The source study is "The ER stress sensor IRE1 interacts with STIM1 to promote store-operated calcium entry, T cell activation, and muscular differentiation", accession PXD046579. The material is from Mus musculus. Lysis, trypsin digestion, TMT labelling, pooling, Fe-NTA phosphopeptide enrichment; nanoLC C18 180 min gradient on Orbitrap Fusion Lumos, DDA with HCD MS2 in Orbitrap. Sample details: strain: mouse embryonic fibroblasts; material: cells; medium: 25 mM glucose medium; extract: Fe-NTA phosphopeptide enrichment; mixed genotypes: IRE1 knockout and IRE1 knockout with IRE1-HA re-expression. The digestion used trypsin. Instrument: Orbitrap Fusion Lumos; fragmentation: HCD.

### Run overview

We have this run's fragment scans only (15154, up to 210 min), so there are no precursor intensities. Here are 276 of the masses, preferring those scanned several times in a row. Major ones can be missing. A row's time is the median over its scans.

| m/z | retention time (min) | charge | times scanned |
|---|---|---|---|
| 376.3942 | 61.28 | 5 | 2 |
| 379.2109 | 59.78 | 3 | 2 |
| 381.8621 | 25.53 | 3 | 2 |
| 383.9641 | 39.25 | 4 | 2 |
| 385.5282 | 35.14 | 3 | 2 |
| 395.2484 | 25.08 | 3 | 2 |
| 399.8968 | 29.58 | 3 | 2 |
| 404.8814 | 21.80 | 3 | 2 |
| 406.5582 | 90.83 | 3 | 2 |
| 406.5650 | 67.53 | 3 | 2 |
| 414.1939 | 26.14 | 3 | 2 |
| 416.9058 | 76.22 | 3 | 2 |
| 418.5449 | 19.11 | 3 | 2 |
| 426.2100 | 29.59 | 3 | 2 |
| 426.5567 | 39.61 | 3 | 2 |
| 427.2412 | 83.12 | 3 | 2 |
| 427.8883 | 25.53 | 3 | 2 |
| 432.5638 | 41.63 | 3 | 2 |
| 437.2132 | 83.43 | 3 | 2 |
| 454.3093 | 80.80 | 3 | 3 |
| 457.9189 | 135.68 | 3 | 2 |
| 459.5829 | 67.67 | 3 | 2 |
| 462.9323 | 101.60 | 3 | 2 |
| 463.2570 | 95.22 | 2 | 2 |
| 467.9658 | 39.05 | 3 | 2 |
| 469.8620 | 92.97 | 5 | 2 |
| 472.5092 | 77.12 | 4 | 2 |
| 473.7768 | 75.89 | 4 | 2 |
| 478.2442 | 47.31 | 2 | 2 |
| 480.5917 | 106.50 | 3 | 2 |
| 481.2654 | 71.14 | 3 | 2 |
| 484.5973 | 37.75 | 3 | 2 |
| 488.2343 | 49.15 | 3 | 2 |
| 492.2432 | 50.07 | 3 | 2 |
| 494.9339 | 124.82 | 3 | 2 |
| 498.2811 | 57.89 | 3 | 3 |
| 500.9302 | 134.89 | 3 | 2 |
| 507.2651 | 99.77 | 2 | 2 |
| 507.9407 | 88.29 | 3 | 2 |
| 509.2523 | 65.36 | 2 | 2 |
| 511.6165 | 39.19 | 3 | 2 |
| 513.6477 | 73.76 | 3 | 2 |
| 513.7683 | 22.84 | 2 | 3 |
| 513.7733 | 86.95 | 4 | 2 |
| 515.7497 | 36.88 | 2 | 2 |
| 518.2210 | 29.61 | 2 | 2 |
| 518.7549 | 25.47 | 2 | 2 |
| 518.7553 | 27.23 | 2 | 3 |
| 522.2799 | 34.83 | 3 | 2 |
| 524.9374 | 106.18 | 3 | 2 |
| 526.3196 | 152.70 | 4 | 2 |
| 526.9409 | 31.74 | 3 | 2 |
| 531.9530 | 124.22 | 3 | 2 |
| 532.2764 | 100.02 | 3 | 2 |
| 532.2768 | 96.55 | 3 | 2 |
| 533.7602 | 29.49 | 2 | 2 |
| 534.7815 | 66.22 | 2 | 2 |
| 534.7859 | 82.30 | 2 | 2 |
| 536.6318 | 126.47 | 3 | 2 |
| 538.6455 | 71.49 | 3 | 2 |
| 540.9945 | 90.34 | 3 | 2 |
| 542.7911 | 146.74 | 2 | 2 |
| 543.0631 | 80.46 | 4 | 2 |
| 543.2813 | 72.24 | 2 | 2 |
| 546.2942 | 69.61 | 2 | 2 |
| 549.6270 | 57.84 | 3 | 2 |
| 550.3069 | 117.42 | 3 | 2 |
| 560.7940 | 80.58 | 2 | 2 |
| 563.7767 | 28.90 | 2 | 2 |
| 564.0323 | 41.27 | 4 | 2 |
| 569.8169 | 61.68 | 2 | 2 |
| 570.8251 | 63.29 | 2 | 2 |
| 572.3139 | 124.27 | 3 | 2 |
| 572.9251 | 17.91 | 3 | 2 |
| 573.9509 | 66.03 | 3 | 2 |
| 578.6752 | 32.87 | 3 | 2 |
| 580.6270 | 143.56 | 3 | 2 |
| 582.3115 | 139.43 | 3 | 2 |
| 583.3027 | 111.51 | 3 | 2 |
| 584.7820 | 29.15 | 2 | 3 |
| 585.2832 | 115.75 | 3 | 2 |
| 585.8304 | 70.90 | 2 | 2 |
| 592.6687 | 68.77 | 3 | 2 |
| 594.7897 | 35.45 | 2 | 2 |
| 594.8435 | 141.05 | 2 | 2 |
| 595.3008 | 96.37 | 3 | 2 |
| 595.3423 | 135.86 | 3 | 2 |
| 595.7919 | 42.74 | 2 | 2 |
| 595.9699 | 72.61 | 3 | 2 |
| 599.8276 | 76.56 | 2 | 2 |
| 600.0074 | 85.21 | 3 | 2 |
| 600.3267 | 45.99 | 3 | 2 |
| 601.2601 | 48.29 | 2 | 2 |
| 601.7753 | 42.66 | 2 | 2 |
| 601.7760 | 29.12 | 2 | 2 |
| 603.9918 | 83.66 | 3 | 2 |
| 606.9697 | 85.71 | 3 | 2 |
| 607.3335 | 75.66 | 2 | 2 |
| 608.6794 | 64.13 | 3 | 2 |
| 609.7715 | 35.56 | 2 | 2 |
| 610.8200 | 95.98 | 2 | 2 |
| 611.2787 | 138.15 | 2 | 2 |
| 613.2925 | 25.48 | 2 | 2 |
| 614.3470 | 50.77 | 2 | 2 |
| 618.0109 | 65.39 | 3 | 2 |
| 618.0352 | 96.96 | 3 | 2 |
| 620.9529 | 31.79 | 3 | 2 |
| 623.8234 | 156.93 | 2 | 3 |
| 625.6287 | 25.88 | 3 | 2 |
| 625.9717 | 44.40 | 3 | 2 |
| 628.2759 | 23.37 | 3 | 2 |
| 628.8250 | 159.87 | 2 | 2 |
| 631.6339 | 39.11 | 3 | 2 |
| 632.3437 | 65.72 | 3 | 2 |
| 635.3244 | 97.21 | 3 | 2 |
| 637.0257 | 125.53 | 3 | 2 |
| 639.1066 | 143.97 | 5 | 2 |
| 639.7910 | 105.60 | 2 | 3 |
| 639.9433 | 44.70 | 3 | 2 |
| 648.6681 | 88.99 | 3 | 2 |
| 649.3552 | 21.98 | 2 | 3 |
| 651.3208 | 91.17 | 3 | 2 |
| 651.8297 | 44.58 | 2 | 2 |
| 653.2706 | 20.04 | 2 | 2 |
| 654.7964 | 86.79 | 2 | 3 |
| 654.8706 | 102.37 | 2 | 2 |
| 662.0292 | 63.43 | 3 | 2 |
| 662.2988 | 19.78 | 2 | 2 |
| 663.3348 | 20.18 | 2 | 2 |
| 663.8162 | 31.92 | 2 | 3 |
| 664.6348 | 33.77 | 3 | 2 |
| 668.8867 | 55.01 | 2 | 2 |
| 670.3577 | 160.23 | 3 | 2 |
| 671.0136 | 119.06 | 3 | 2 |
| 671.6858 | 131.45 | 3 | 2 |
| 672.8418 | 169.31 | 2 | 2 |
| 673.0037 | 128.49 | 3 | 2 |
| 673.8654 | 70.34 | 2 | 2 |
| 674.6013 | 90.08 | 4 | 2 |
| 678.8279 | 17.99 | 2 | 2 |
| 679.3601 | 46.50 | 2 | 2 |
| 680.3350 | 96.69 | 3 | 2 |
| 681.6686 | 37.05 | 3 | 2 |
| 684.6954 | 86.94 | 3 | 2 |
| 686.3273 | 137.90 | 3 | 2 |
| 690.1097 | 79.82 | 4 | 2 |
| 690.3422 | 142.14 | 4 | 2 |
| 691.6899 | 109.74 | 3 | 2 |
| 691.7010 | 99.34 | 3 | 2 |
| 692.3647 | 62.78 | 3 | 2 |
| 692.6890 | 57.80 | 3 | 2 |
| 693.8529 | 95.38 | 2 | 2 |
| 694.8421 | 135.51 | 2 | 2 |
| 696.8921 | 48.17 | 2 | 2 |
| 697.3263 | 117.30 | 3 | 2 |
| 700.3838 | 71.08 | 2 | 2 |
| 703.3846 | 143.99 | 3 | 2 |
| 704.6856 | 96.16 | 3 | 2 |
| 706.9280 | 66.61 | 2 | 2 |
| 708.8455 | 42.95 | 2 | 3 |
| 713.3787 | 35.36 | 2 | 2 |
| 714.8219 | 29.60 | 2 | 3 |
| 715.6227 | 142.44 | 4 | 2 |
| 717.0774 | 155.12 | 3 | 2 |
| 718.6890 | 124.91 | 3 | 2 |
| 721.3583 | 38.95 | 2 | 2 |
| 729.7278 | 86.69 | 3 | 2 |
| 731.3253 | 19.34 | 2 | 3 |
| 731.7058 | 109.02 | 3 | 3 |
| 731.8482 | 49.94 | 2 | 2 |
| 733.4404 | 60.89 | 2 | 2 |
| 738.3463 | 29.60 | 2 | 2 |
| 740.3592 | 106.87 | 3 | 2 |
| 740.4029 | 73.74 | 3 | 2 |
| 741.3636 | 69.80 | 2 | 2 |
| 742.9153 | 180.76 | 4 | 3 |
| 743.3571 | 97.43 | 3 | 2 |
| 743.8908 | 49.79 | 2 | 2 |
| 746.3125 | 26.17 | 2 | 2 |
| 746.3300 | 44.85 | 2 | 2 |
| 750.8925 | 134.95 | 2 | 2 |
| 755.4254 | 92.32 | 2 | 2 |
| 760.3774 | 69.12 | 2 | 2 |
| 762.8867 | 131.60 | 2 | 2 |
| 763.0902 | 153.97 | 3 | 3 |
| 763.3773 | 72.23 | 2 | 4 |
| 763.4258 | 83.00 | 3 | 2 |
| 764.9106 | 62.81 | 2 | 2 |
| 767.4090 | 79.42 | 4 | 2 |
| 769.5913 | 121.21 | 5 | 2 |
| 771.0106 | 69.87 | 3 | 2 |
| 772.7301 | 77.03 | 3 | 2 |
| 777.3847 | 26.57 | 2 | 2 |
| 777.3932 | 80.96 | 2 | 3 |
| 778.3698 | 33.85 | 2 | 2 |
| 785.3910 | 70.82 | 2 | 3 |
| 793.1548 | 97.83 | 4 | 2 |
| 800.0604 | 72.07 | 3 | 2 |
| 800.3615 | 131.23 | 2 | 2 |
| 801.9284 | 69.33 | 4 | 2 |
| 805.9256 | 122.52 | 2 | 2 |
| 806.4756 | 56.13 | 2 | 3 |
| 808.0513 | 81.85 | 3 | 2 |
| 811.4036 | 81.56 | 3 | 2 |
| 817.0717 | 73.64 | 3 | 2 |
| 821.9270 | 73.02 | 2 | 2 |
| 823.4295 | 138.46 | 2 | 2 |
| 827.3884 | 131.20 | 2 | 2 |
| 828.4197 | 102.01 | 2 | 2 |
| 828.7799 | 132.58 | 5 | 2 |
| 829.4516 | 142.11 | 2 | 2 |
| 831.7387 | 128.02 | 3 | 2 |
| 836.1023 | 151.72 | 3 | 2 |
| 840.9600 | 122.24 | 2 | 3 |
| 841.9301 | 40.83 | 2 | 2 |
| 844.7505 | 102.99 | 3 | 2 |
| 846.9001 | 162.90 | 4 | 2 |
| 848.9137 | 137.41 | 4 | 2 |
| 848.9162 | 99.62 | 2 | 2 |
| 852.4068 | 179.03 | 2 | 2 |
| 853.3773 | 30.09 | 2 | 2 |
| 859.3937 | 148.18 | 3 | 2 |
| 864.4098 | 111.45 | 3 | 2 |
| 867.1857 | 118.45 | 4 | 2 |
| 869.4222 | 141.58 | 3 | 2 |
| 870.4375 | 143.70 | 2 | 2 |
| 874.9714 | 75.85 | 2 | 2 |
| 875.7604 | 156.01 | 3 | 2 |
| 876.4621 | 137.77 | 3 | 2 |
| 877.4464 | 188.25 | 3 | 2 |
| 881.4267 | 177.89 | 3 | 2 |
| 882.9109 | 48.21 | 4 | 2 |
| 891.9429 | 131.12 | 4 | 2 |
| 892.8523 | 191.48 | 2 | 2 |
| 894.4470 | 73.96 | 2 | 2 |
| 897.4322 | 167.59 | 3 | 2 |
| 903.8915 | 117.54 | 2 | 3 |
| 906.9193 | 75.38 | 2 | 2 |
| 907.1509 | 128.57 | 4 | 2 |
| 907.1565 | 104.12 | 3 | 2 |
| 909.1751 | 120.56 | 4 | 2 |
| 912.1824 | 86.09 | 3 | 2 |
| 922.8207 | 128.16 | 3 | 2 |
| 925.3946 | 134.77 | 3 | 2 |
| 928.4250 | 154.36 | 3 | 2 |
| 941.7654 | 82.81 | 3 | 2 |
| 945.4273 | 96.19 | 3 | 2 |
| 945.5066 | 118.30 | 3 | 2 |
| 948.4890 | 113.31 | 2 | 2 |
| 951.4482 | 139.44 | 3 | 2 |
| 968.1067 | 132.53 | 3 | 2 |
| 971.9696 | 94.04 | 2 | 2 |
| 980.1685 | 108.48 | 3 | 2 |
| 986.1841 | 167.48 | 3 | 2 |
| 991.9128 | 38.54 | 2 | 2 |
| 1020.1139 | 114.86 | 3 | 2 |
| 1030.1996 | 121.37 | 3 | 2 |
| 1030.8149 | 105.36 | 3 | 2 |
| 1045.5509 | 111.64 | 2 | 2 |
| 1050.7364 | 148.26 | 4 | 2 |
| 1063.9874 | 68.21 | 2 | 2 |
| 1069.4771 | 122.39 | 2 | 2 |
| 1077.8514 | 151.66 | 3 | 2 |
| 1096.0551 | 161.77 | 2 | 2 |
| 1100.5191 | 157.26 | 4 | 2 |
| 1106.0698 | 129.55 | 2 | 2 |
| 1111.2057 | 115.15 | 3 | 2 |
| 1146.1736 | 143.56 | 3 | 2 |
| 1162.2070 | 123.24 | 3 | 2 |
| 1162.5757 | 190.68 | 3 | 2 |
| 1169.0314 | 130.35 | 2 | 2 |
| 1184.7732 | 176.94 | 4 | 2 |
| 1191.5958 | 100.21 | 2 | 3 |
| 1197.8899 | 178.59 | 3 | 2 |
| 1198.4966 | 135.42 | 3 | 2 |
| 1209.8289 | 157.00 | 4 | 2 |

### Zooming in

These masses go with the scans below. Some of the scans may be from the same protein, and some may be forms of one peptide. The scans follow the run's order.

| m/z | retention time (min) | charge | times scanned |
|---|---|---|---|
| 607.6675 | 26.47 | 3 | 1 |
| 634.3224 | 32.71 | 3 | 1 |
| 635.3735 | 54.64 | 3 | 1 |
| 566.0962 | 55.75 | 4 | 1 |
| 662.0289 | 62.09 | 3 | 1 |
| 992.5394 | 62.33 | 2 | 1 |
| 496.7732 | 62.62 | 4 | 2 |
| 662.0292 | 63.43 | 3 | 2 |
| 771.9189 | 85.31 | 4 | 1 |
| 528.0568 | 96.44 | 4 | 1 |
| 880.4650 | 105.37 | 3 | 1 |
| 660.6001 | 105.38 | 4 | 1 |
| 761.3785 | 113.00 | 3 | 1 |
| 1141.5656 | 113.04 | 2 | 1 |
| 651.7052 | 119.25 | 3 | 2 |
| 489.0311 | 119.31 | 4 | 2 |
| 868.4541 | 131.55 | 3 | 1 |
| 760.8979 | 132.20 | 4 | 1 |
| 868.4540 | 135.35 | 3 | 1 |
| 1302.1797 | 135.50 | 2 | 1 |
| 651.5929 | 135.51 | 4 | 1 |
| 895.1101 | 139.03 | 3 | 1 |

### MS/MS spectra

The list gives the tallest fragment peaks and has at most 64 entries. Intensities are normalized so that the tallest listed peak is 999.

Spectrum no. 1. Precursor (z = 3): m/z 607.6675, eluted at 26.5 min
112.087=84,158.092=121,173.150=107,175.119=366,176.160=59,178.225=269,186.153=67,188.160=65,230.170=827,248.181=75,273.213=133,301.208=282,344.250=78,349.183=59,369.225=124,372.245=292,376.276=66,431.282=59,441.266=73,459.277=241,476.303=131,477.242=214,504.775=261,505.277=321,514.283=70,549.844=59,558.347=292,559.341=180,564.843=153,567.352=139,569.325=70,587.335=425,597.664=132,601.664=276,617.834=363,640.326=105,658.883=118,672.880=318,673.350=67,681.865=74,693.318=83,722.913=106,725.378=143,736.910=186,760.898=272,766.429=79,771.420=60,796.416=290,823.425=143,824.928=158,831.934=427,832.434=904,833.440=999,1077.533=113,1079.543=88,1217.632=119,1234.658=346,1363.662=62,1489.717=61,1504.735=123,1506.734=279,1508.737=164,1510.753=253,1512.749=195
Interpretation: [+229.1629]-AASQPSK[+229.1629]SEQSSR (confident, 99%)
Peak annotations: 230.170 is cleaved tag | 587.335 is b4 | 175.119 is y1 | 617.834 is y9²⁺ | 1234.658 is y9 | 672.880 is b9²⁺ | 372.245 is b2 | 301.208 is b1 | 601.664 is precursor-H2O³⁺ | 760.898 is y12²⁺ | 459.277 is b3 | 477.242 is y4 | 736.910 is b10²⁺ | 559.341 is a4 | 564.843 is b7²⁺ | 725.378 is y11²⁺ | 273.213 is a1 | 158.092 is y1-NH3 | 1217.632 is y9-NH3 | 112.087 is imm R-NH3 | 693.318 is y6 | 344.250 is a2 | 681.865 is y10²⁺ | 441.266 is b3-H2O | 569.325 is b4-H2O | 673.350 is y10-NH3²⁺ | 771.420 is b6 | 431.282 is a3 | 349.183 is y3

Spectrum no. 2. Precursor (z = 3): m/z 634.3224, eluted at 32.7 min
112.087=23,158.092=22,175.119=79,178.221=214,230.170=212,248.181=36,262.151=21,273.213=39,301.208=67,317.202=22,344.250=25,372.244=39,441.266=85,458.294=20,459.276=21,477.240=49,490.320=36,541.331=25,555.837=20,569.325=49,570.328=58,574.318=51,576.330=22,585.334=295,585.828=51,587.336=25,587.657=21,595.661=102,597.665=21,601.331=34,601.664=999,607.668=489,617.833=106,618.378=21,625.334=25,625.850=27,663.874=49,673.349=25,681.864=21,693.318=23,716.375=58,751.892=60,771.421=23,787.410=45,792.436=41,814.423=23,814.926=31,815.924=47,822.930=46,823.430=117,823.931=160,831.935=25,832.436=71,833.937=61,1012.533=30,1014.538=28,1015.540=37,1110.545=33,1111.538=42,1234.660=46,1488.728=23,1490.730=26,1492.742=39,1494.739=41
Compared with scan 1, this peptide measures about 79.96 Da heavier. The peaks in common include scan 1's b1, b2, y1, y4, y6, y9, y9²⁺ and y10²⁺.
Interpretation: [+229.1629]-AAS[+79.9663]QPSK[+229.1629]SEQSSR (fairly confident, 95%)
Peak annotations: 601.664 is precursor-H3PO4³⁺ | 230.170 is cleaved tag | 617.833 is y9²⁺ | 441.266 is b3-H3PO4 | 175.119 is y1 | 301.208 is b1 | 751.892 is y12-H3PO4²⁺ | 716.375 is y11-H3PO4²⁺ | 477.240 is y4 | 569.325 is b4-H3PO4 | 663.874 is b9-H3PO4²⁺ | 1234.660 is y9 | 372.244 is b2 | 273.213 is a1 | 344.250 is a2 | 673.349 is y10-NH3²⁺ | 693.318 is y6 | 112.087 is imm R-NH3 | 771.421 is b11-H3PO4²⁺ | 158.092 is y1-NH3 | 681.864 is y10²⁺ | 262.151 is y2 | 555.837 is b7-H3PO4²⁺

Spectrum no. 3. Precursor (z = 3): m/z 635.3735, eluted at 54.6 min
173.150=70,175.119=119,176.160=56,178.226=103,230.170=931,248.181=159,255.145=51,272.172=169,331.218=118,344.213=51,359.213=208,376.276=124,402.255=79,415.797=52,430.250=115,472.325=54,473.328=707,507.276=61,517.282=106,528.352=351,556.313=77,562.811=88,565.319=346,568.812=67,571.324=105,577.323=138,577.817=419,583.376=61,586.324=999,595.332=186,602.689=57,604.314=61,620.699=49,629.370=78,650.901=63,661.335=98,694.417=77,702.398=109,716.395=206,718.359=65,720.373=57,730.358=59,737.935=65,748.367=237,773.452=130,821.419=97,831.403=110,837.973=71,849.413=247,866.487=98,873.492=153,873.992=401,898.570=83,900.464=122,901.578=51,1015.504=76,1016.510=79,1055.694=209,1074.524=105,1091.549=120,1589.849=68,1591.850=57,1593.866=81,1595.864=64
Interpretation: [+229.1629]-EASSGSTPQK[+229.1629]PK[+229.1629] (confident, 99%)
Peak annotations: 230.170 is cleaved tag | 473.328 is y2 | 528.352 is y5²⁺ | 849.413 is b7 | 748.367 is b6 | 1055.694 is y5 | 359.213 is b1 | 716.395 is b10²⁺ | 773.452 is y11²⁺ | 376.276 is y1 | 331.218 is a1 | 430.250 is b2 | 831.403 is b7-H2O | 517.282 is b3 | 1074.524 is b9 | 661.335 is b5 | 821.419 is a7 | 402.255 is a2 | 629.370 is precursor-H2O³⁺ | 694.417 is y9²⁺ | 737.935 is y10²⁺ | 650.901 is y8²⁺ | 604.314 is b4 | 583.376 is internal-PQK[+229.1629] | 730.358 is b6-H2O | 720.373 is a6 | 415.797 is y3²⁺

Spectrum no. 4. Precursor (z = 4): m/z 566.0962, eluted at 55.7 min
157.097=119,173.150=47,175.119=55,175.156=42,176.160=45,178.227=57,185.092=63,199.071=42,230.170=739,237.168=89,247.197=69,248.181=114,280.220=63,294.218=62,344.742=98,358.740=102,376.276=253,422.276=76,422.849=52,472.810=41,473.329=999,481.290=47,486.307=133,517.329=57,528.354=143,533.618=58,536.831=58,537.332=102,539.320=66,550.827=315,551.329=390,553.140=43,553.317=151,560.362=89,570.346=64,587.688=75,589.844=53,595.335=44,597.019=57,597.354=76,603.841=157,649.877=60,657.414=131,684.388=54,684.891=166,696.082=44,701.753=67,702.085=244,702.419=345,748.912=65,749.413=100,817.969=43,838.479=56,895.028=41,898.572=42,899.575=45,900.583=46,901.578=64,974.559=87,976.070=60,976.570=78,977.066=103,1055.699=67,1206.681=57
Relative to scan 3, the neutral mass is about 357.26 Da heavier. Recurring here: scan 3's y1, y2, y5 and y5²⁺. Shifted by that mass, divided by the ion's charge: scan 3's b7 to 1206.681 (b8 here), b10²⁺ to 895.028 (b11²⁺ here).
Interpretation: [+229.1629]-K[+229.1629]EASSGSTPQK[+229.1629]PK[+229.1629] (confident, 99%)
Peak annotations: 473.329 is y2 | 230.170 is cleaved tag | 376.276 is y1 | 603.841 is b8²⁺ | 553.317 is b7²⁺ | 528.354 is y5²⁺ | 358.740 is b2²⁺ | 237.168 is y2²⁺ | 597.354 is b11³⁺+i | 1055.699 is y5 | 294.218 is b1²⁺ | 597.019 is b11³⁺ | 1206.681 is b8 | 481.290 is b5²⁺ | 895.028 is b11²⁺

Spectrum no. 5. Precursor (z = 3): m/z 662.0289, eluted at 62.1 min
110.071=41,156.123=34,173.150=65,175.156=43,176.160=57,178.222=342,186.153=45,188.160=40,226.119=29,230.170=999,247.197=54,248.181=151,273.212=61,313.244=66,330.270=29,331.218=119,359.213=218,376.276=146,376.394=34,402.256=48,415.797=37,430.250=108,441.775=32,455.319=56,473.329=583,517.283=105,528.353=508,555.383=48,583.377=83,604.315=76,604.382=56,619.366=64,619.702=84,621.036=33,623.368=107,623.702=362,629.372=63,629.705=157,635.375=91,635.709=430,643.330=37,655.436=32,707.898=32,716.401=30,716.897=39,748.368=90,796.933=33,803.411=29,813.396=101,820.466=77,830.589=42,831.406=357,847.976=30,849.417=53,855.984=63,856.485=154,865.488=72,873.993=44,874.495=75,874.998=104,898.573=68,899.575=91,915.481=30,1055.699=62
Relative to scan 3, the neutral mass is about 79.97 Da heavier. Shared peaks include that scan's b3, b4, b6, y1, y2, y3²⁺, y5 and y5²⁺.
Interpretation: [+229.1629]-EASSGST[+79.9663]PQK[+229.1629]PK[+229.1629] (fairly confident, 95%)
Peak annotations: 230.170 is cleaved tag | 473.329 is y2 | 528.353 is y5²⁺ | 831.406 is b7-H3PO4 | 359.213 is b1 | 376.276 is y1 | 331.218 is a1 | 430.250 is b2 | 517.283 is b3 | 748.368 is b6 | 583.377 is internal-PQK[+229.1629] | 604.315 is b4 | 629.372 is precursor-H3PO4³⁺ | 1055.699 is y5 | 455.319 is y2-H2O | 402.256 is a2 | 830.589 is y3 | 415.797 is y3²⁺ | 643.330 is b5-H2O

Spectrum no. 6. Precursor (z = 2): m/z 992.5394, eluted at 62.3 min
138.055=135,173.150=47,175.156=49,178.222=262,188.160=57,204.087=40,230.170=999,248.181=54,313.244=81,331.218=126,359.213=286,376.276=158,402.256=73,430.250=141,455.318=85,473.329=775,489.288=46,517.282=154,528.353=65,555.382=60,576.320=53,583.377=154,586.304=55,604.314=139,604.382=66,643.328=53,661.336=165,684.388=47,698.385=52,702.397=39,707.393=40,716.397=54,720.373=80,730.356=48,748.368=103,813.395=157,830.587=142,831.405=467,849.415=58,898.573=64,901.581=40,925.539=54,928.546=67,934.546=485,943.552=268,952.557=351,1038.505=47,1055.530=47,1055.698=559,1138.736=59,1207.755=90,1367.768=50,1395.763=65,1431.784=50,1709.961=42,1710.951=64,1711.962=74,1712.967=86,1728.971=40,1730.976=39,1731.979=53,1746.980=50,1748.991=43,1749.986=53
The same neutral mass as scan 5, in a different charge state and at about the same time. The peaks in common include scan 5's b2, b3, b4, b6, y1, y2, y3 and y5.
Interpretation: [+229.1629]-EASSGST[+79.9663]PQK[+229.1629]PK[+229.1629] (confident, 99%)
Peak annotations: 230.170 is cleaved tag | 473.329 is y2 | 1055.698 is y5 | 831.405 is b7-H3PO4 | 359.213 is b1 | 943.552 is precursor-H3PO4²⁺ | 661.336 is b5 | 376.276 is y1 | 517.282 is b3 | 583.377 is internal-PQK[+229.1629] | 830.587 is y3 | 430.250 is b2 | 604.314 is b4 | 331.218 is a1 | 748.368 is b6 | 455.318 is y2-H2O | 720.373 is a6 | 402.256 is a2 | 1138.736 is y6-H3PO4 | 586.304 is b4-H2O | 576.320 is a4 | 643.328 is b5-H2O | 730.356 is b6-H2O | 489.288 is a3 | 707.393 is b10-H3PO4²⁺

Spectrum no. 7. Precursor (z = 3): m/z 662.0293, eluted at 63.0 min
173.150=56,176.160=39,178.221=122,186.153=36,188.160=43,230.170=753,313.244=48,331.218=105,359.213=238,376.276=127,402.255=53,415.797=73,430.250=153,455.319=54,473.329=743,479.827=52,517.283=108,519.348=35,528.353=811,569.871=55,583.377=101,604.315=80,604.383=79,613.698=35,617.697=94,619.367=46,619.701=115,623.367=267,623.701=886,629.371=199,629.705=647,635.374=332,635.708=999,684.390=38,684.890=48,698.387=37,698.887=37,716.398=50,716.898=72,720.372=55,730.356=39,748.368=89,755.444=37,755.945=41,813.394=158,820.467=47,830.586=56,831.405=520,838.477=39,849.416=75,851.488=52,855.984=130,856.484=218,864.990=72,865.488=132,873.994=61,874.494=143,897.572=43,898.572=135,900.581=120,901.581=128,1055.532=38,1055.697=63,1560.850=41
Same precursor as scan 5. Recurring here: that scan's b4, b6, y1, y2, y3, y3²⁺, y5 and y5²⁺.
Interpretation: [+229.1629]-EASSGST[+79.9663]PQK[+229.1629]PK[+229.1629] (confident, 99%)
Peak annotations: 528.353 is y5²⁺ | 230.170 is cleaved tag | 473.329 is y2 | 831.405 is b7-H3PO4 | 359.213 is b1 | 629.371 is precursor-H3PO4³⁺ | 430.250 is b2 | 376.276 is y1 | 517.283 is b3 | 331.218 is a1 | 583.377 is internal-PQK[+229.1629] | 748.368 is b6 | 604.315 is b4 | 415.797 is y3²⁺ | 1055.697 is y5 | 830.586 is y3 | 720.372 is a6 | 569.871 is y6-H3PO4²⁺ | 455.319 is y2-H2O | 402.255 is a2 | 479.827 is y4²⁺ | 730.356 is b6-H2O

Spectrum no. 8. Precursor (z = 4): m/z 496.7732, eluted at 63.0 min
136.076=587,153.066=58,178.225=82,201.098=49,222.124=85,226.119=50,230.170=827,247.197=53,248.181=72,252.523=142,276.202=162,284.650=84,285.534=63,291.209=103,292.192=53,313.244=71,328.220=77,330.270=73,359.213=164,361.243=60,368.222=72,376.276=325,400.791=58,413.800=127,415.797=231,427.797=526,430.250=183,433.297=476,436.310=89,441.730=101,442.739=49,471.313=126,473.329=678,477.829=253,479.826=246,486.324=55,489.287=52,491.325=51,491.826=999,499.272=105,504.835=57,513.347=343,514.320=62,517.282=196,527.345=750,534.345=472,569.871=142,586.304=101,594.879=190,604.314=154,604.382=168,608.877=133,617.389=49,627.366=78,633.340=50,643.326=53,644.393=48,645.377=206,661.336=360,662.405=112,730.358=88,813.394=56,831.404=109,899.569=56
The same neutral mass as scan 6, in a different charge state. Recurring here: scan 6's b1, b2, b3, b4, b5, y1 and y2.
Interpretation: [+229.1629]-EASSGST[+79.9663]PQK[+229.1629]PK[+229.1629] (fairly confident, 95%)
Peak annotations: 230.170 is cleaved tag | 473.329 is y2 | 661.336 is b5 | 376.276 is y1 | 479.826 is y4²⁺ | 415.797 is y3²⁺ | 517.282 is b3 | 430.250 is b2 | 359.213 is b1 | 604.314 is b4 | 569.871 is y6-H3PO4²⁺ | 471.313 is y4-NH3²⁺ | 831.404 is b7-H3PO4 | 499.272 is b3-H2O | 586.304 is b4-H2O | 730.358 is b6-H2O | 643.326 is b5-H2O | 489.287 is a3 | 633.340 is a5

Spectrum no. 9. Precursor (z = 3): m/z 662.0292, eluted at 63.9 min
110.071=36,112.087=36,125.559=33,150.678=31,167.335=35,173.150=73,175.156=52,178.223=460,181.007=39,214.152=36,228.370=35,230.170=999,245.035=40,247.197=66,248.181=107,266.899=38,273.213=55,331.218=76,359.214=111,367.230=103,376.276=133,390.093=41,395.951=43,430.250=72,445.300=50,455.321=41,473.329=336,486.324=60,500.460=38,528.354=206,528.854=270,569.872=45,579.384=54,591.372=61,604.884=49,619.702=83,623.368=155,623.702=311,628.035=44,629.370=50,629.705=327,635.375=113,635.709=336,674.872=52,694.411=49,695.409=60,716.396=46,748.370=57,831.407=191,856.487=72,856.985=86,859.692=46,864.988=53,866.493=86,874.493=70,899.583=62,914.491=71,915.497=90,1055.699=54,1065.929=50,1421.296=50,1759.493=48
Same precursor as scan 7. The peaks in common include scan 7's b1, b2, b6, y1, y2, y5 and y5²⁺.
Interpretation: [+229.1629]-EASSGST[+79.9663]PQK[+229.1629]PK[+229.1629] (confident, 98%)
Peak annotations: 230.170 is cleaved tag | 473.329 is y2 | 528.854 is y5²⁺+i | 528.354 is y5²⁺ | 831.407 is b7-H3PO4 | 376.276 is y1 | 359.214 is b1 | 331.218 is a1 | 430.250 is b2 | 748.370 is b6 | 1055.699 is y5 | 629.370 is precursor-H3PO4³⁺ | 569.872 is y6-H3PO4²⁺ | 455.321 is y2-H2O

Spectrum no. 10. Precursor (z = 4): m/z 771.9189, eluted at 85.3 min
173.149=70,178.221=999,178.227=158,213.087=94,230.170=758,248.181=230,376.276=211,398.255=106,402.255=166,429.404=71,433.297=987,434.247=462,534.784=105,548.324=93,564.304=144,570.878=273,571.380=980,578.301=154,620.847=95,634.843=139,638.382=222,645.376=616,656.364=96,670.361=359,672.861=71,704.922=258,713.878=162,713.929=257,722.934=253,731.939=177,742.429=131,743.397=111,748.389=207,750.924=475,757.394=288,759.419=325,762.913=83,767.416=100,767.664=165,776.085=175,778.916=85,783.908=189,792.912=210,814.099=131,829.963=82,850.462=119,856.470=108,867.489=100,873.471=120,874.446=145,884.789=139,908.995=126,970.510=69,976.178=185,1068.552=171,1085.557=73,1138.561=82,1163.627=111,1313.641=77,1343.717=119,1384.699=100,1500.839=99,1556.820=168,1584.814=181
Interpretation: [+229.1629]-ATPRPDSNSLASSAPATK[+229.1629]DNPDGK[+229.1629] (confident, 99%)
Peak annotations: 433.297 is y2 | 230.170 is cleaved tag | 645.376 is y4 | 750.924 is y10²⁺ | 434.247 is b6²⁺ | 670.361 is b11²⁺ | 759.419 is y5 | 757.394 is b13²⁺ | 638.382 is b4-NH3 | 376.276 is y1 | 792.912 is b14²⁺ | 748.389 is b13-H2O²⁺ | 783.908 is b14-H2O²⁺ | 1584.814 is b14 | 776.085 is b19³⁺ | 1556.820 is a14 | 402.255 is b2 | 767.664 is precursor-NH3⁴⁺ | 713.878 is b12²⁺ | 578.301 is b9²⁺ | 874.446 is y6 | 884.789 is b22³⁺ | 634.843 is b10²⁺ | 742.429 is internal-PATK[+229.1629]D | 814.099 is b20³⁺ | 908.995 is y14²⁺ | 873.471 is y13²⁺ | 850.462 is b6-NH3 | 1163.627 is b19²⁺ | 856.470 is internal-PATK[+229.1629]DN | 534.784 is b8²⁺ | 867.489 is b6 | 767.416 is precursor-H2O⁴⁺ | 1500.839 is y10 | 213.087 is internal-PD | 548.324 is y3 | 829.963 is y12²⁺ | 1138.561 is b9-NH3

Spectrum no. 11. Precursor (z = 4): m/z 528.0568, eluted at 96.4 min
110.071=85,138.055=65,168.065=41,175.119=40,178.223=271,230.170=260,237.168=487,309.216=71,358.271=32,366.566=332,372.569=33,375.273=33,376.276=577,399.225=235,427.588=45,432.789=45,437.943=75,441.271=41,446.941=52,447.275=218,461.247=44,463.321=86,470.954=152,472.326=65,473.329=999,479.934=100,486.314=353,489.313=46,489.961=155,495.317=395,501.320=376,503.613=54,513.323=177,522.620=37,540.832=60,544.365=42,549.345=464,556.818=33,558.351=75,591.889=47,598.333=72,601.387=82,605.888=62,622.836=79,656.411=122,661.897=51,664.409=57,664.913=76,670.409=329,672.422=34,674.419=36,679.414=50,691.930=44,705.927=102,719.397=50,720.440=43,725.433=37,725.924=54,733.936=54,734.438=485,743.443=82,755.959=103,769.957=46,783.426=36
Interpretation: [+229.1629]-RK[+229.1629]LS[+79.9663]GDLEAGAPK[+229.1629] (confident, 99%)
Peak annotations: 473.329 is y2 | 376.276 is y1 | 237.168 is y2²⁺ | 734.438 is b10-H3PO4²⁺ | 549.345 is b6-H3PO4²⁺ | 670.409 is b8-H3PO4²⁺ | 230.170 is cleaved tag | 399.225 is b6³⁺ | 705.927 is b9-H3PO4²⁺ | 479.934 is b8³⁺ | 463.321 is b4-H3PO4²⁺ | 601.387 is y4 | 598.333 is b6²⁺ | 605.888 is b7-H3PO4²⁺ | 503.613 is b9³⁺ | 719.397 is b8²⁺ | 769.957 is b11-H3PO4²⁺ | 544.365 is y3 | 522.620 is b10³⁺ | 783.426 is b10²⁺ | 672.422 is y5

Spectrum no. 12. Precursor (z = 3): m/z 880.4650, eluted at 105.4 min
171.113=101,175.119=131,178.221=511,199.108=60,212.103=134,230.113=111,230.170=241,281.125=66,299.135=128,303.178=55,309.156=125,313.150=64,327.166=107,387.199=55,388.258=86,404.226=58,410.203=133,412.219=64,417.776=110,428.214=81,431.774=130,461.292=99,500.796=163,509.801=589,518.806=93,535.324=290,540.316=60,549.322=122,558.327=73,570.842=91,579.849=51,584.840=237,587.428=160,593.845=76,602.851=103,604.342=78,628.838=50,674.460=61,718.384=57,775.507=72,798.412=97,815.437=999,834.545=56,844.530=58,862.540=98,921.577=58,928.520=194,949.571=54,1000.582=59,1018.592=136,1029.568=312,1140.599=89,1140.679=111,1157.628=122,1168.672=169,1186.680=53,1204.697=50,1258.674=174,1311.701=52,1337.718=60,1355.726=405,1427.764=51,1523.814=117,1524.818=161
Interpretation: [+229.1629]-K[+229.1629]STSSS[+79.9663]PAPTQTLPNSITQR (confident, 98%)
Peak annotations: 815.437 is y7 | 509.801 is b6-H3PO4²⁺ | 1355.726 is y12 | 1029.568 is y9 | 230.170 is cleaved tag | 928.520 is y8 | 1258.674 is y11 | 1524.818 is y14+i | 587.428 is b1 | 1018.592 is b6-H3PO4 | 212.103 is internal-PN | 175.119 is y1 | 431.774 is b4²⁺ | 299.135 is internal-PNS | 309.156 is internal-PTQ-H2O | 1157.628 is y10 | 1523.814 is y14 | 230.113 is internal-TQ | 327.166 is internal-PTQ | 171.113 is internal-PT-CO | 862.540 is b4 | 798.412 is y7-NH3 | 1140.599 is y10-NH3 | 388.258 is b3²⁺ | 428.214 is internal-PTQT | 604.342 is y5 | 593.845 is b8-H3PO4²⁺ | 558.327 is b7-H3PO4²⁺ | 775.507 is b3 | 281.125 is internal-PNS-H2O | 412.219 is internal-LPNS | 674.460 is b2 | 1337.718 is y12-H2O | 199.108 is internal-PT | 844.530 is b4-H2O | 921.577 is a5 | 404.226 is y3 | 718.384 is y6 | 834.545 is a4 | 387.199 is y3-NH3 | 303.178 is y2 | 949.571 is b5 | 1186.680 is b8-H3PO4

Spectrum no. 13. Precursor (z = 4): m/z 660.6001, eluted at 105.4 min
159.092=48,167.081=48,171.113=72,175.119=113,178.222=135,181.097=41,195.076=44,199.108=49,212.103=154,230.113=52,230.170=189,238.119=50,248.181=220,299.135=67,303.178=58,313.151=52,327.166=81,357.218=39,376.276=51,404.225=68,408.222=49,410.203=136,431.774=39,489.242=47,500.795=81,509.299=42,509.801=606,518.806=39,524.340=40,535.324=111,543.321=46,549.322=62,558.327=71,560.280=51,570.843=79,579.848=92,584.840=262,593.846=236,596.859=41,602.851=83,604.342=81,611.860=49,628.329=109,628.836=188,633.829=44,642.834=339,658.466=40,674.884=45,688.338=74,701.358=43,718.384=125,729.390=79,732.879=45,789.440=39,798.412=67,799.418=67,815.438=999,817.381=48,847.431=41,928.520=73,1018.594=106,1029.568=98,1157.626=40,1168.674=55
Same neutral mass as scan 12, at another charge and at about the same time. Recurring here: scan 12's y2, y3, y5, y6, y7, y8, y9 and y10.
Interpretation: [+229.1629]-K[+229.1629]STSSS[+79.9663]PAPTQTLPNSITQR (leaning, 70%) / [+229.1629]-K[+229.1629]STSS[+79.9663]SPAPTQTLPNSITQR (doubtful, 20%)
The site of the modification is ambiguous.
Peak annotations, assuming the first: 815.438 is y7 | 509.801 is b6-H3PO4²⁺ | 642.834 is b8²⁺ | 593.846 is b8-H3PO4²⁺ | 230.170 is cleaved tag | 212.103 is internal-PN | 718.384 is y6 | 175.119 is y1 | 1018.594 is b6-H3PO4 | 1029.568 is y9 | 604.342 is y5 | 327.166 is internal-PTQ | 928.520 is y8 | 171.113 is internal-PT-CO | 558.327 is b7-H3PO4²⁺ | 404.225 is y3 | 799.418 is y7-NH3+i | 299.135 is internal-PNS | 798.412 is y7-NH3 | 303.178 is y2 | 230.113 is internal-TQ | 199.108 is internal-PT | 408.222 is y7²⁺ | 732.879 is b10-H2O²⁺ | 633.829 is b8-H2O²⁺ | 701.358 is y6-NH3 | 847.431 is b12-H2O²⁺ | 181.097 is internal-PT-H2O | 1157.626 is y10 | 431.774 is b4²⁺

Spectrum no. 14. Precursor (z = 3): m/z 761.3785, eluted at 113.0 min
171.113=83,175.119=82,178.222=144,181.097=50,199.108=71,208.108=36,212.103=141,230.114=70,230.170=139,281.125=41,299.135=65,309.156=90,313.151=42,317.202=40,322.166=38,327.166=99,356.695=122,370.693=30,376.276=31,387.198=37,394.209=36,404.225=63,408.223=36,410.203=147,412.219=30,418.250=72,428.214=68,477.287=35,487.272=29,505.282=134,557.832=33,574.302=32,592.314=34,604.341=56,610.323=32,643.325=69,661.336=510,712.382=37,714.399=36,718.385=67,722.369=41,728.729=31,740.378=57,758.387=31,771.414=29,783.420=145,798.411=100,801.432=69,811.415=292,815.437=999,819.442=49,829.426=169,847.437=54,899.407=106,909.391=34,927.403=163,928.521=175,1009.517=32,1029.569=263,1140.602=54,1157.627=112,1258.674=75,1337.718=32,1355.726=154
Relative to scan 12, the neutral mass is about 357.26 Da lighter. Shared peaks include scan 12's y5, y6, y7, y8, y9, y10, y11 and y12. Moved by the same mass: that scan's b2 to 317.202 (b1 here), b3 to 418.250 (b2 here), b4 to 505.282 (b3 here), b5 to 592.314 (b4 here).
Interpretation: [+229.1629]-STSSS[+79.9663]PAPTQTLPNSITQR (confident, 98%)
Peak annotations: 815.437 is y7 | 661.336 is b5-H3PO4 | 1029.569 is y9 | 928.521 is y8 | 829.426 is b7-H3PO4 | 927.403 is b7 | 1355.726 is y12 | 212.103 is internal-PN | 230.170 is cleaved tag | 505.282 is b3 | 1157.627 is y10 | 899.407 is a7 | 798.411 is y7-NH3 | 327.166 is internal-PTQ | 309.156 is internal-PTQ-H2O | 171.113 is internal-PT-CO | 175.119 is y1 | 1258.674 is y11 | 418.250 is b2 | 199.108 is internal-PT | 230.114 is internal-TQ | 428.214 is internal-PTQT | 718.385 is y6 | 299.135 is internal-PNS | 404.225 is y3 | 604.341 is y5 | 1140.602 is y10-NH3 | 181.097 is internal-PT-H2O | 281.125 is internal-PNS-H2O | 317.202 is b1 | 387.198 is y3-NH3 | 408.223 is y7²⁺ | 477.287 is a3 | 909.391 is b7-H2O | 592.314 is b4 | 574.302 is b4-H2O | 1337.718 is y12-H2O | 758.387 is b6-H3PO4 | 412.219 is internal-LPNS | 487.272 is b3-H2O

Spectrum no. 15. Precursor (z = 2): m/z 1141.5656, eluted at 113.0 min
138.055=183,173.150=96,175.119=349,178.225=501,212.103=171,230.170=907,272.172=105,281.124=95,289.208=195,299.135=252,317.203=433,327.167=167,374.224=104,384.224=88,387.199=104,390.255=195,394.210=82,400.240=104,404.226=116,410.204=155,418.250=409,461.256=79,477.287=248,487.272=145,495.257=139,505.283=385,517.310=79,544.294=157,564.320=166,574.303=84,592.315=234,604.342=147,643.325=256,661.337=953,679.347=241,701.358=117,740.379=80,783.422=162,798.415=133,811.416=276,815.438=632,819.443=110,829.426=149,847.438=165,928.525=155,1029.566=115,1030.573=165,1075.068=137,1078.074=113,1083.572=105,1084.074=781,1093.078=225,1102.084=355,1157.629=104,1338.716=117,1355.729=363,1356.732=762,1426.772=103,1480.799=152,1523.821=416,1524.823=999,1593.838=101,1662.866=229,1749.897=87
Same neutral mass as scan 14, at another charge and at about the same time. Shared peaks include that scan's y1, y3, y5, y7, y8, y9, y10 and y12.
Interpretation: [+229.1629]-STSSS[+79.9663]PAPTQTLPNSITQR (confident, 98%)
Peak annotations: 661.337 is b5-H3PO4 | 230.170 is cleaved tag | 815.438 is y7 | 317.203 is b1 | 1523.821 is y14 | 418.250 is b2 | 505.283 is b3 | 1355.729 is y12 | 175.119 is y1 | 299.135 is internal-PNS | 477.287 is a3 | 592.315 is b4 | 390.255 is a2 | 289.208 is a1 | 212.103 is internal-PN | 327.167 is internal-PTQ | 564.320 is a4 | 928.525 is y8 | 829.426 is b7-H3PO4 | 604.342 is y5 | 487.272 is b3-H2O | 495.257 is internal-PAPTQ | 798.415 is y7-NH3 | 701.358 is y6-NH3 | 404.226 is y3 | 1029.566 is y9 | 1157.629 is y10 | 400.240 is b2-H2O | 387.199 is y3-NH3 | 1426.772 is y13 | 281.124 is internal-PNS-H2O | 574.303 is b4-H2O | 517.310 is y4

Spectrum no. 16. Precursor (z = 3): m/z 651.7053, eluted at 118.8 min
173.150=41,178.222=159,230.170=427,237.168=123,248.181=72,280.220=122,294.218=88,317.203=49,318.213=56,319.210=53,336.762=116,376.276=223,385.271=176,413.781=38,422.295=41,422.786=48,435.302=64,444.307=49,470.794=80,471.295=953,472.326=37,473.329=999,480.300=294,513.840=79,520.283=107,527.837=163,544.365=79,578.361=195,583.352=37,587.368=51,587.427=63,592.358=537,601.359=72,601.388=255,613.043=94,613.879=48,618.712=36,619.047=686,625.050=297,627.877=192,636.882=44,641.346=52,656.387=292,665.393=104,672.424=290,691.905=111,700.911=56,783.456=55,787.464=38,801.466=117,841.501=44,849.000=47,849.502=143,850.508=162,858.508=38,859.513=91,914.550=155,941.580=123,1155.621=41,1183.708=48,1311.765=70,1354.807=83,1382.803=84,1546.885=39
Against scan 11, the neutral mass is about 156.10 Da lighter. Recurring here: that scan's y1, y2, y2²⁺, y3, y4 and y5. Shifted by that mass, divided by the ion's charge: that scan's b6²⁺ to 520.283 (b5²⁺ here), b8²⁺ to 641.346 (b7²⁺ here).
Interpretation: [+229.1629]-K[+229.1629]LS[+79.9663]GDLEAGAPK[+229.1629] (confident, 99%)
Peak annotations: 473.329 is y2 | 471.295 is b5-H3PO4²⁺ | 619.047 is precursor-H3PO4³⁺ | 592.358 is b7-H3PO4²⁺ | 230.170 is cleaved tag | 656.387 is b9-H3PO4²⁺ | 672.424 is y5 | 601.388 is y4 | 376.276 is y1 | 627.877 is b8-H3PO4²⁺ | 385.271 is b3-H3PO4²⁺ | 527.837 is b6-H3PO4²⁺ | 914.550 is y7 | 849.502 is b3-H2O | 237.168 is y2²⁺ | 941.580 is b5-H3PO4 | 801.466 is y6 | 691.905 is b10-H3PO4²⁺ | 520.283 is b5²⁺ | 294.218 is b1²⁺ | 1382.803 is b10-H3PO4 | 544.365 is y3 | 1311.765 is b9-H3PO4 | 587.427 is b1 | 783.456 is y6-H2O | 641.346 is b7²⁺ | 1183.708 is b7-H3PO4 | 1155.621 is y10-H3PO4 | 413.781 is b4-H3PO4²⁺

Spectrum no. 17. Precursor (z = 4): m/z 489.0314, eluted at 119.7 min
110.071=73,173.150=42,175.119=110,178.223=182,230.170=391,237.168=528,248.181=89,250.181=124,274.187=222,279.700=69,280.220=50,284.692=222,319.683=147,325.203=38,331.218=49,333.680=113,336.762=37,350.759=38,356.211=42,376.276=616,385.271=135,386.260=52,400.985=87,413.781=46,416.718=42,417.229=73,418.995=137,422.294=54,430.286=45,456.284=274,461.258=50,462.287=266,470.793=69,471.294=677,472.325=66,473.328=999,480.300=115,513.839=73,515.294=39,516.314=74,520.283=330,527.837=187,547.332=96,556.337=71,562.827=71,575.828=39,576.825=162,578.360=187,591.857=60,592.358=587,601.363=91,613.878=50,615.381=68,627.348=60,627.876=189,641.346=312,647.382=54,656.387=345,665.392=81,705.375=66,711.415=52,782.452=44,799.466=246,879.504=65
Same neutral mass as scan 16, in a different charge state. The peaks in common include scan 16's b5²⁺, b7²⁺, y1, y2 and y2²⁺.
Interpretation: [+229.1629]-K[+229.1629]LS[+79.9663]GDLEAGAPK[+229.1629] (confident, 99%)
Peak annotations: 473.328 is y2 | 471.294 is b5-H3PO4²⁺ | 376.276 is y1 | 592.358 is b7-H3PO4²⁺ | 237.168 is y2²⁺ | 230.170 is cleaved tag | 656.387 is b9-H3PO4²⁺ | 520.283 is b5²⁺ | 641.346 is b7²⁺ | 627.876 is b8-H3PO4²⁺ | 527.837 is b6-H3PO4²⁺ | 576.825 is b6²⁺ | 385.271 is b3-H3PO4²⁺ | 705.375 is b9²⁺ | 413.781 is b4-H3PO4²⁺ | 515.294 is y8²⁺ | 350.759 is b2²⁺

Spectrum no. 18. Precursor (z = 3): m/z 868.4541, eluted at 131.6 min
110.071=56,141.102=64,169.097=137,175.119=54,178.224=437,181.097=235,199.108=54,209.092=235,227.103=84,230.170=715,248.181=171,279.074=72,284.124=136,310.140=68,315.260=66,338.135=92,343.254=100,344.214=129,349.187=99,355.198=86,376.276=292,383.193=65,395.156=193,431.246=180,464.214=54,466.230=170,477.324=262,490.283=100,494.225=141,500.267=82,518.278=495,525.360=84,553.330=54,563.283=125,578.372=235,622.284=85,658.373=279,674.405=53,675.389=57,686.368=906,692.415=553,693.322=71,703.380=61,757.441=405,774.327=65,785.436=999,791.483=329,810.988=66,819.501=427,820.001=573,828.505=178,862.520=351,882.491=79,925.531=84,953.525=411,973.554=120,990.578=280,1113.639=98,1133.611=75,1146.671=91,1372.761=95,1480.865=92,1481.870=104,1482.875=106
Interpretation: [+229.1629]-NSSPAVPAPT[+79.9663]PEGVQAVNTTK[+229.1629] (confident, 99%)
Peak annotations: 785.436 is b6 | 686.368 is b5 | 230.170 is cleaved tag | 692.415 is y4 | 518.278 is b3 | 953.525 is b8 | 757.441 is a6 | 862.520 is y6 | 791.483 is y5 | 376.276 is y1 | 990.578 is y7 | 658.373 is a5 | 477.324 is y2 | 578.372 is y3 | 209.092 is internal-PE-H2O | 431.246 is b2 | 169.097 is internal-PA | 284.124 is internal-PEG | 344.214 is b1 | 973.554 is y7-NH3 | 490.283 is a3 | 1372.761 is y11 | 1146.671 is y9 | 355.198 is internal-SPAV | 227.103 is internal-PE | 925.531 is a8 | 500.267 is b3-H2O | 882.491 is b7 | 1133.611 is b10-H3PO4 | 279.074 is internal-PT[+79.9663] | 383.193 is internal-PEGV | 141.102 is internal-PA-CO | 675.389 is y4-NH3 | 199.108 is internal-PE-CO | 674.405 is y4-H2O

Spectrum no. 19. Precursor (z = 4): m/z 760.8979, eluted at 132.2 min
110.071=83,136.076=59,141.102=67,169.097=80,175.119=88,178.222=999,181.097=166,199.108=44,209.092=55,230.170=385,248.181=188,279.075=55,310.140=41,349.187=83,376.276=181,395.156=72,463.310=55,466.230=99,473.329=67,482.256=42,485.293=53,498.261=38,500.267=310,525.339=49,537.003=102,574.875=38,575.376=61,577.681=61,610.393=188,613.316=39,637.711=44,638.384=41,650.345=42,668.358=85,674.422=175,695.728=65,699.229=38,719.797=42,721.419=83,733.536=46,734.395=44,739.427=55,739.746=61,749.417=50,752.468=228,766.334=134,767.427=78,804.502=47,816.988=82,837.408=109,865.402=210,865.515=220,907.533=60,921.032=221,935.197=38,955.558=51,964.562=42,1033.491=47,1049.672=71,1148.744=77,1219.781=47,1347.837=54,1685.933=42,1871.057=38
Interpretation: [+229.1629]-NSS[+79.9663]PAVPAPT[+79.9663]PEGVQAVNTTK[+229.1629]K[+229.1629] (leaning, 80%) / [+229.1629]-NS[+79.9663]SPAVPAPT[+79.9663]PEGVQAVNTTK[+229.1629]K[+229.1629] (doubtful, 15%)
The site of the modification is ambiguous.
Peak annotations, assuming the first: 230.170 is cleaved tag | 500.267 is b3-H3PO4 | 752.468 is y10²⁺ | 865.515 is y12²⁺ | 865.402 is b6 | 610.393 is y7²⁺ | 376.276 is y1 | 674.422 is y8²⁺ | 766.334 is b5 | 837.408 is a6 | 668.358 is b5-H3PO4 | 816.988 is y11²⁺ | 767.427 is b6-H3PO4 | 1148.744 is y6 | 1049.672 is y5 | 1347.837 is y8 | 955.558 is y14-H3PO4²⁺ | 525.339 is y5²⁺ | 1219.781 is y7 | 1033.491 is b8 | 733.536 is y2 | 574.875 is y6²⁺

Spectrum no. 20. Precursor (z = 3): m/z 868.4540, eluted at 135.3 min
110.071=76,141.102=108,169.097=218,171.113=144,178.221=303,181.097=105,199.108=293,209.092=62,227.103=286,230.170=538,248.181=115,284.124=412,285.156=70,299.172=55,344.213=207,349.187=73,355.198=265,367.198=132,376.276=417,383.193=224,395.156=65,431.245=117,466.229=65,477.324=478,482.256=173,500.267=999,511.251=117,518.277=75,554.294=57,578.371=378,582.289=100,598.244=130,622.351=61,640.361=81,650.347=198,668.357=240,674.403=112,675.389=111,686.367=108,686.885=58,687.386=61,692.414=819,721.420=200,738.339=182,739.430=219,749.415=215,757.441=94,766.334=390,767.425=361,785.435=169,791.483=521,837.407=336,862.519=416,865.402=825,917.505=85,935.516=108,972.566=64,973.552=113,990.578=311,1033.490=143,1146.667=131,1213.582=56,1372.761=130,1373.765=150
The same precursor as scan 18, but 4 min later. A modification may sit on another residue here, which would move the fragments between the two sites. Shared peaks include that scan's y2, y3, y4, y5, y6, y7, y9 and y11.
Interpretation: [+229.1629]-NSS[+79.9663]PAVPAPTPEGVQAVNTTK[+229.1629] (confident, 98%)
Peak annotations: 500.267 is b3-H3PO4 | 865.402 is b6 | 692.414 is y4 | 230.170 is cleaved tag | 791.483 is y5 | 477.324 is y2 | 376.276 is y1 | 862.519 is y6 | 284.124 is internal-PEG | 766.334 is b5 | 578.371 is y3 | 767.425 is b6-H3PO4 | 837.407 is a6 | 990.578 is y7 | 199.108 is internal-PT | 227.103 is internal-PE | 668.357 is b5-H3PO4 | 383.193 is internal-PEGV | 169.097 is internal-PA | 344.213 is b1 | 738.339 is a5 | 1373.765 is y11+i | 171.113 is internal-AV | 1033.490 is b8 | 367.198 is internal-PAPT | 1146.667 is y9 | 1372.761 is y11 | 598.244 is b3 | 511.251 is internal-PEGVQ | 431.245 is b2 | 973.552 is y7-NH3 | 674.403 is y4-H2O | 675.389 is y4-NH3 | 935.516 is b8-H3PO4 | 141.102 is internal-PA-CO | 181.097 is internal-PT-H2O | 582.289 is internal-PEGVQA | 285.156 is internal-GVQ | 972.566 is y7-H2O | 209.092 is internal-PE-H2O | 687.386 is y11²⁺+i | 686.885 is y11²⁺ | 1213.582 is b10-H2O | 299.172 is internal-VQA

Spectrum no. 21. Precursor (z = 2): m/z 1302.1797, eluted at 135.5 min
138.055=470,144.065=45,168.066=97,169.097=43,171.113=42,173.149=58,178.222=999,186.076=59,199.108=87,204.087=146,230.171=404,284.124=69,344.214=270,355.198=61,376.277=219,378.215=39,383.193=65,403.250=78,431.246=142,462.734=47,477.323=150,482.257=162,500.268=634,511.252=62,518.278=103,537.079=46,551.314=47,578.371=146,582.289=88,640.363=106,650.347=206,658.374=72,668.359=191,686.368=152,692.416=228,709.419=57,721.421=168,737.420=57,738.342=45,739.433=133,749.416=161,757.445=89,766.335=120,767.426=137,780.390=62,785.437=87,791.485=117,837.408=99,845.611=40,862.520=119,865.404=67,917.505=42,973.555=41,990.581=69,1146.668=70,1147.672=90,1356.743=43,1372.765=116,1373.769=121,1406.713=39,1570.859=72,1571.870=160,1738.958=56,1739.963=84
The same neutral mass as scan 18, in a different charge state, but 4 min later. A modification may sit on another residue here, which would move the fragments between the two sites. Recurring here: scan 18's y2, y3, y4, y5, y6, y7, y9 and y11.
Interpretation: [+229.1629]-NSS[+79.9663]PAVPAPTPEGVQAVNTTK[+229.1629] (confident, 99%)
Peak annotations: 500.268 is b3-H3PO4 | 230.171 is cleaved tag | 344.214 is b1 | 692.416 is y4 | 376.277 is y1 | 668.359 is b5-H3PO4 | 477.323 is y2 | 578.371 is y3 | 431.246 is b2 | 767.426 is b6-H3PO4 | 1373.769 is y11+i | 766.335 is b5 | 862.520 is y6 | 791.485 is y5 | 1372.765 is y11 | 837.408 is a6 | 1147.672 is y9+i | 582.289 is internal-PEGVQA | 1739.963 is y15+i | 403.250 is a2 | 1570.859 is y13 | 1146.668 is y9 | 990.581 is y7 | 284.124 is internal-PEG | 865.404 is b6 | 383.193 is internal-PEGV | 511.252 is internal-PEGVQ | 1738.958 is y15 | 738.342 is a5 | 973.555 is y7-NH3

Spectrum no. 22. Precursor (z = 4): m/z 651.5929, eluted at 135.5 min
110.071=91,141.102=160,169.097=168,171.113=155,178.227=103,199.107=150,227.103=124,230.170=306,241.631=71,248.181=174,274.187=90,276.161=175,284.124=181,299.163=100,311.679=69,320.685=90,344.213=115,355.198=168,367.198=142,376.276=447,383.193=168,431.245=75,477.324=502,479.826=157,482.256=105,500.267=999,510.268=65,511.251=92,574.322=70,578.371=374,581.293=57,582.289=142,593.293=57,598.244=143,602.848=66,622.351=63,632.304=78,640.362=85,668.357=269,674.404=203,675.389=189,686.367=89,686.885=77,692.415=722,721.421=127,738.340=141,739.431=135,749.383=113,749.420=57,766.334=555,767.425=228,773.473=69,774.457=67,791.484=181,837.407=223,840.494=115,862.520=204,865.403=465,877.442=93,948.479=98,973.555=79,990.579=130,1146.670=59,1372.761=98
Same neutral mass as scan 18, in a different charge state, but 4 min later. A modification may sit on another residue here, which would move the fragments between the two sites. The peaks in common include scan 18's y2, y3, y4, y5, y6, y7, y9 and y11.
Interpretation: [+229.1629]-NSS[+79.9663]PAVPAPTPEGVQAVNTTK[+229.1629] (fairly confident, 95%)
Peak annotations: 500.267 is b3-H3PO4 | 692.415 is y4 | 766.334 is b5 | 477.324 is y2 | 865.403 is b6 | 376.276 is y1 | 578.371 is y3 | 230.170 is cleaved tag | 668.357 is b5-H3PO4 | 767.425 is b6-H3PO4 | 837.407 is a6 | 862.520 is y6 | 674.404 is y4-H2O | 675.389 is y4-NH3 | 791.484 is y5 | 284.124 is internal-PEG | 169.097 is internal-PA | 383.193 is internal-PEGV | 141.102 is internal-PA-CO | 171.113 is internal-AV | 199.107 is internal-PT | 598.244 is b3 | 582.289 is internal-PEGVQA | 367.198 is internal-PAPT | 738.340 is a5 | 990.579 is y7 | 227.103 is internal-PE | 344.213 is b1 | 1372.761 is y11 | 511.251 is internal-PEGVQ | 973.555 is y7-NH3 | 686.885 is y11²⁺ | 431.245 is b2 | 773.473 is y5-H2O | 774.457 is y5-NH3 | 1146.670 is y9 | 581.293 is internal-PTPEGV | 593.293 is internal-PAPTPE

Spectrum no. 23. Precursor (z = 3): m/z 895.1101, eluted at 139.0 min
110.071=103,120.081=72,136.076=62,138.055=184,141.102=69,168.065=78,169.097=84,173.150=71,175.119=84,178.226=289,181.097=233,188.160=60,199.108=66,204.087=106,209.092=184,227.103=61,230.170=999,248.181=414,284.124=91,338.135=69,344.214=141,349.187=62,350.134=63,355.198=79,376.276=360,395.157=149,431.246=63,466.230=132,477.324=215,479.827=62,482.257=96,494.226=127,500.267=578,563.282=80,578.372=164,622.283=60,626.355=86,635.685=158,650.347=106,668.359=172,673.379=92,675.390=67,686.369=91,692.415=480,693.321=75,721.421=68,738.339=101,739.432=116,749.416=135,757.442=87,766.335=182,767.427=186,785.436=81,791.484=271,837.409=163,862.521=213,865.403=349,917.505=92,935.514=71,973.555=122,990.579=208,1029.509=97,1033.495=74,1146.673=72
Compared with scan 21, this peptide measures about 79.96 Da heavier. The peaks in common include that scan's y1, y2, y3, y4, y5, y6, y7 and y9.
Interpretation: [+229.1629]-NSS[+79.9663]PAVPAPT[+79.9663]PEGVQAVNTTK[+229.1629] (confident, 98%)
Peak annotations: 230.170 is cleaved tag | 500.267 is b3-H3PO4 | 692.415 is y4 | 376.276 is y1 | 865.403 is b6 | 791.484 is y5 | 477.324 is y2 | 862.521 is y6 | 990.579 is y7 | 767.427 is b6-H3PO4 | 209.092 is internal-PE-H2O | 766.335 is b5 | 668.359 is b5-H3PO4 | 578.372 is y3 | 837.409 is a6 | 344.214 is b1 | 973.555 is y7-NH3 | 738.339 is a5 | 284.124 is internal-PEG | 169.097 is internal-PA | 1033.495 is b8 | 1146.673 is y9 | 935.514 is b8-H3PO4 | 141.102 is internal-PA-CO | 675.390 is y4-NH3 | 199.108 is internal-PE-CO | 431.246 is b2 | 227.103 is internal-PE

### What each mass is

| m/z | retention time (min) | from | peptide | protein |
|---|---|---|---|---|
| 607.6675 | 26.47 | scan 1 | [+229.1629]-AASQPSK[+229.1629]SEQSSR | Tcof1 |
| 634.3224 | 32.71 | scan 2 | [+229.1629]-AAS[+79.9663]QPSK[+229.1629]SEQSSR | Tcof1 |
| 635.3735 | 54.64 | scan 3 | [+229.1629]-EASSGSTPQK[+229.1629]PK[+229.1629] | Tcof1 |
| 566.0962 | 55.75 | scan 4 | [+229.1629]-K[+229.1629]EASSGSTPQK[+229.1629]PK[+229.1629] | Tcof1 |
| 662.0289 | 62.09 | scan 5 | [+229.1629]-EASSGST[+79.9663]PQK[+229.1629]PK[+229.1629] | Tcof1 |
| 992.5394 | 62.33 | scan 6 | [+229.1629]-EASSGST[+79.9663]PQK[+229.1629]PK[+229.1629] | Tcof1 |
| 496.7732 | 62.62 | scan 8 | [+229.1629]-EASSGST[+79.9663]PQK[+229.1629]PK[+229.1629] | Tcof1 |
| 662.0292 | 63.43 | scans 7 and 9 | [+229.1629]-EASSGST[+79.9663]PQK[+229.1629]PK[+229.1629] | Tcof1 |
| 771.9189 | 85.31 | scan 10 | [+229.1629]-ATPRPDSNSLASSAPATK[+229.1629]DNPDGK[+229.1629] | Tcof1 |
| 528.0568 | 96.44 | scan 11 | [+229.1629]-RK[+229.1629]LS[+79.9663]GDLEAGAPK[+229.1629] | Tcof1 |
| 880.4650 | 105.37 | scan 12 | [+229.1629]-K[+229.1629]STSSS[+79.9663]PAPTQTLPNSITQR | Tcof1 |
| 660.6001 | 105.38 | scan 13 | [+229.1629]-K[+229.1629]STSSS[+79.9663]PAPTQTLPNSITQR (site uncertain) | Tcof1 |
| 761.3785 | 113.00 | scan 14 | [+229.1629]-STSSS[+79.9663]PAPTQTLPNSITQR | Tcof1 |
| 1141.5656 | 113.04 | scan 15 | [+229.1629]-STSSS[+79.9663]PAPTQTLPNSITQR | Tcof1 |
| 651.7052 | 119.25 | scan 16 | [+229.1629]-K[+229.1629]LS[+79.9663]GDLEAGAPK[+229.1629] | Tcof1 |
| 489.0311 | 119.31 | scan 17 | [+229.1629]-K[+229.1629]LS[+79.9663]GDLEAGAPK[+229.1629] | Tcof1 |
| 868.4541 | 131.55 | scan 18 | [+229.1629]-NSSPAVPAPT[+79.9663]PEGVQAVNTTK[+229.1629] | Tcof1 |
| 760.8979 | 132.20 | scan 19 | [+229.1629]-NSS[+79.9663]PAVPAPT[+79.9663]PEGVQAVNTTK[+229.1629]K[+229.1629] (site uncertain) | Tcof1 |
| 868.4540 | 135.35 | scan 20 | [+229.1629]-NSS[+79.9663]PAVPAPTPEGVQAVNTTK[+229.1629] | Tcof1 |
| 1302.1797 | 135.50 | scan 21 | [+229.1629]-NSS[+79.9663]PAVPAPTPEGVQAVNTTK[+229.1629] | Tcof1 |
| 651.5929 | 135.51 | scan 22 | [+229.1629]-NSS[+79.9663]PAVPAPTPEGVQAVNTTK[+229.1629] | Tcof1 |
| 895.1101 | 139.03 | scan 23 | [+229.1629]-NSS[+79.9663]PAVPAPT[+79.9663]PEGVQAVNTTK[+229.1629] | Tcof1 |

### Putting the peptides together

- Scans 1, 2, 3, 4, 5, 6, 7, 8, 9, 10, 11, 12, 13, 14, 15, 16, 17, 18, 19, 20, 21, 22 and 23: 10 peptides of Treacle protein (Tcof1, O08784). These scans cover residues 851-872, 916-928, 1065-1088, 1107-1119, 1123-1142 and 1188-1200 of its 1320 residues.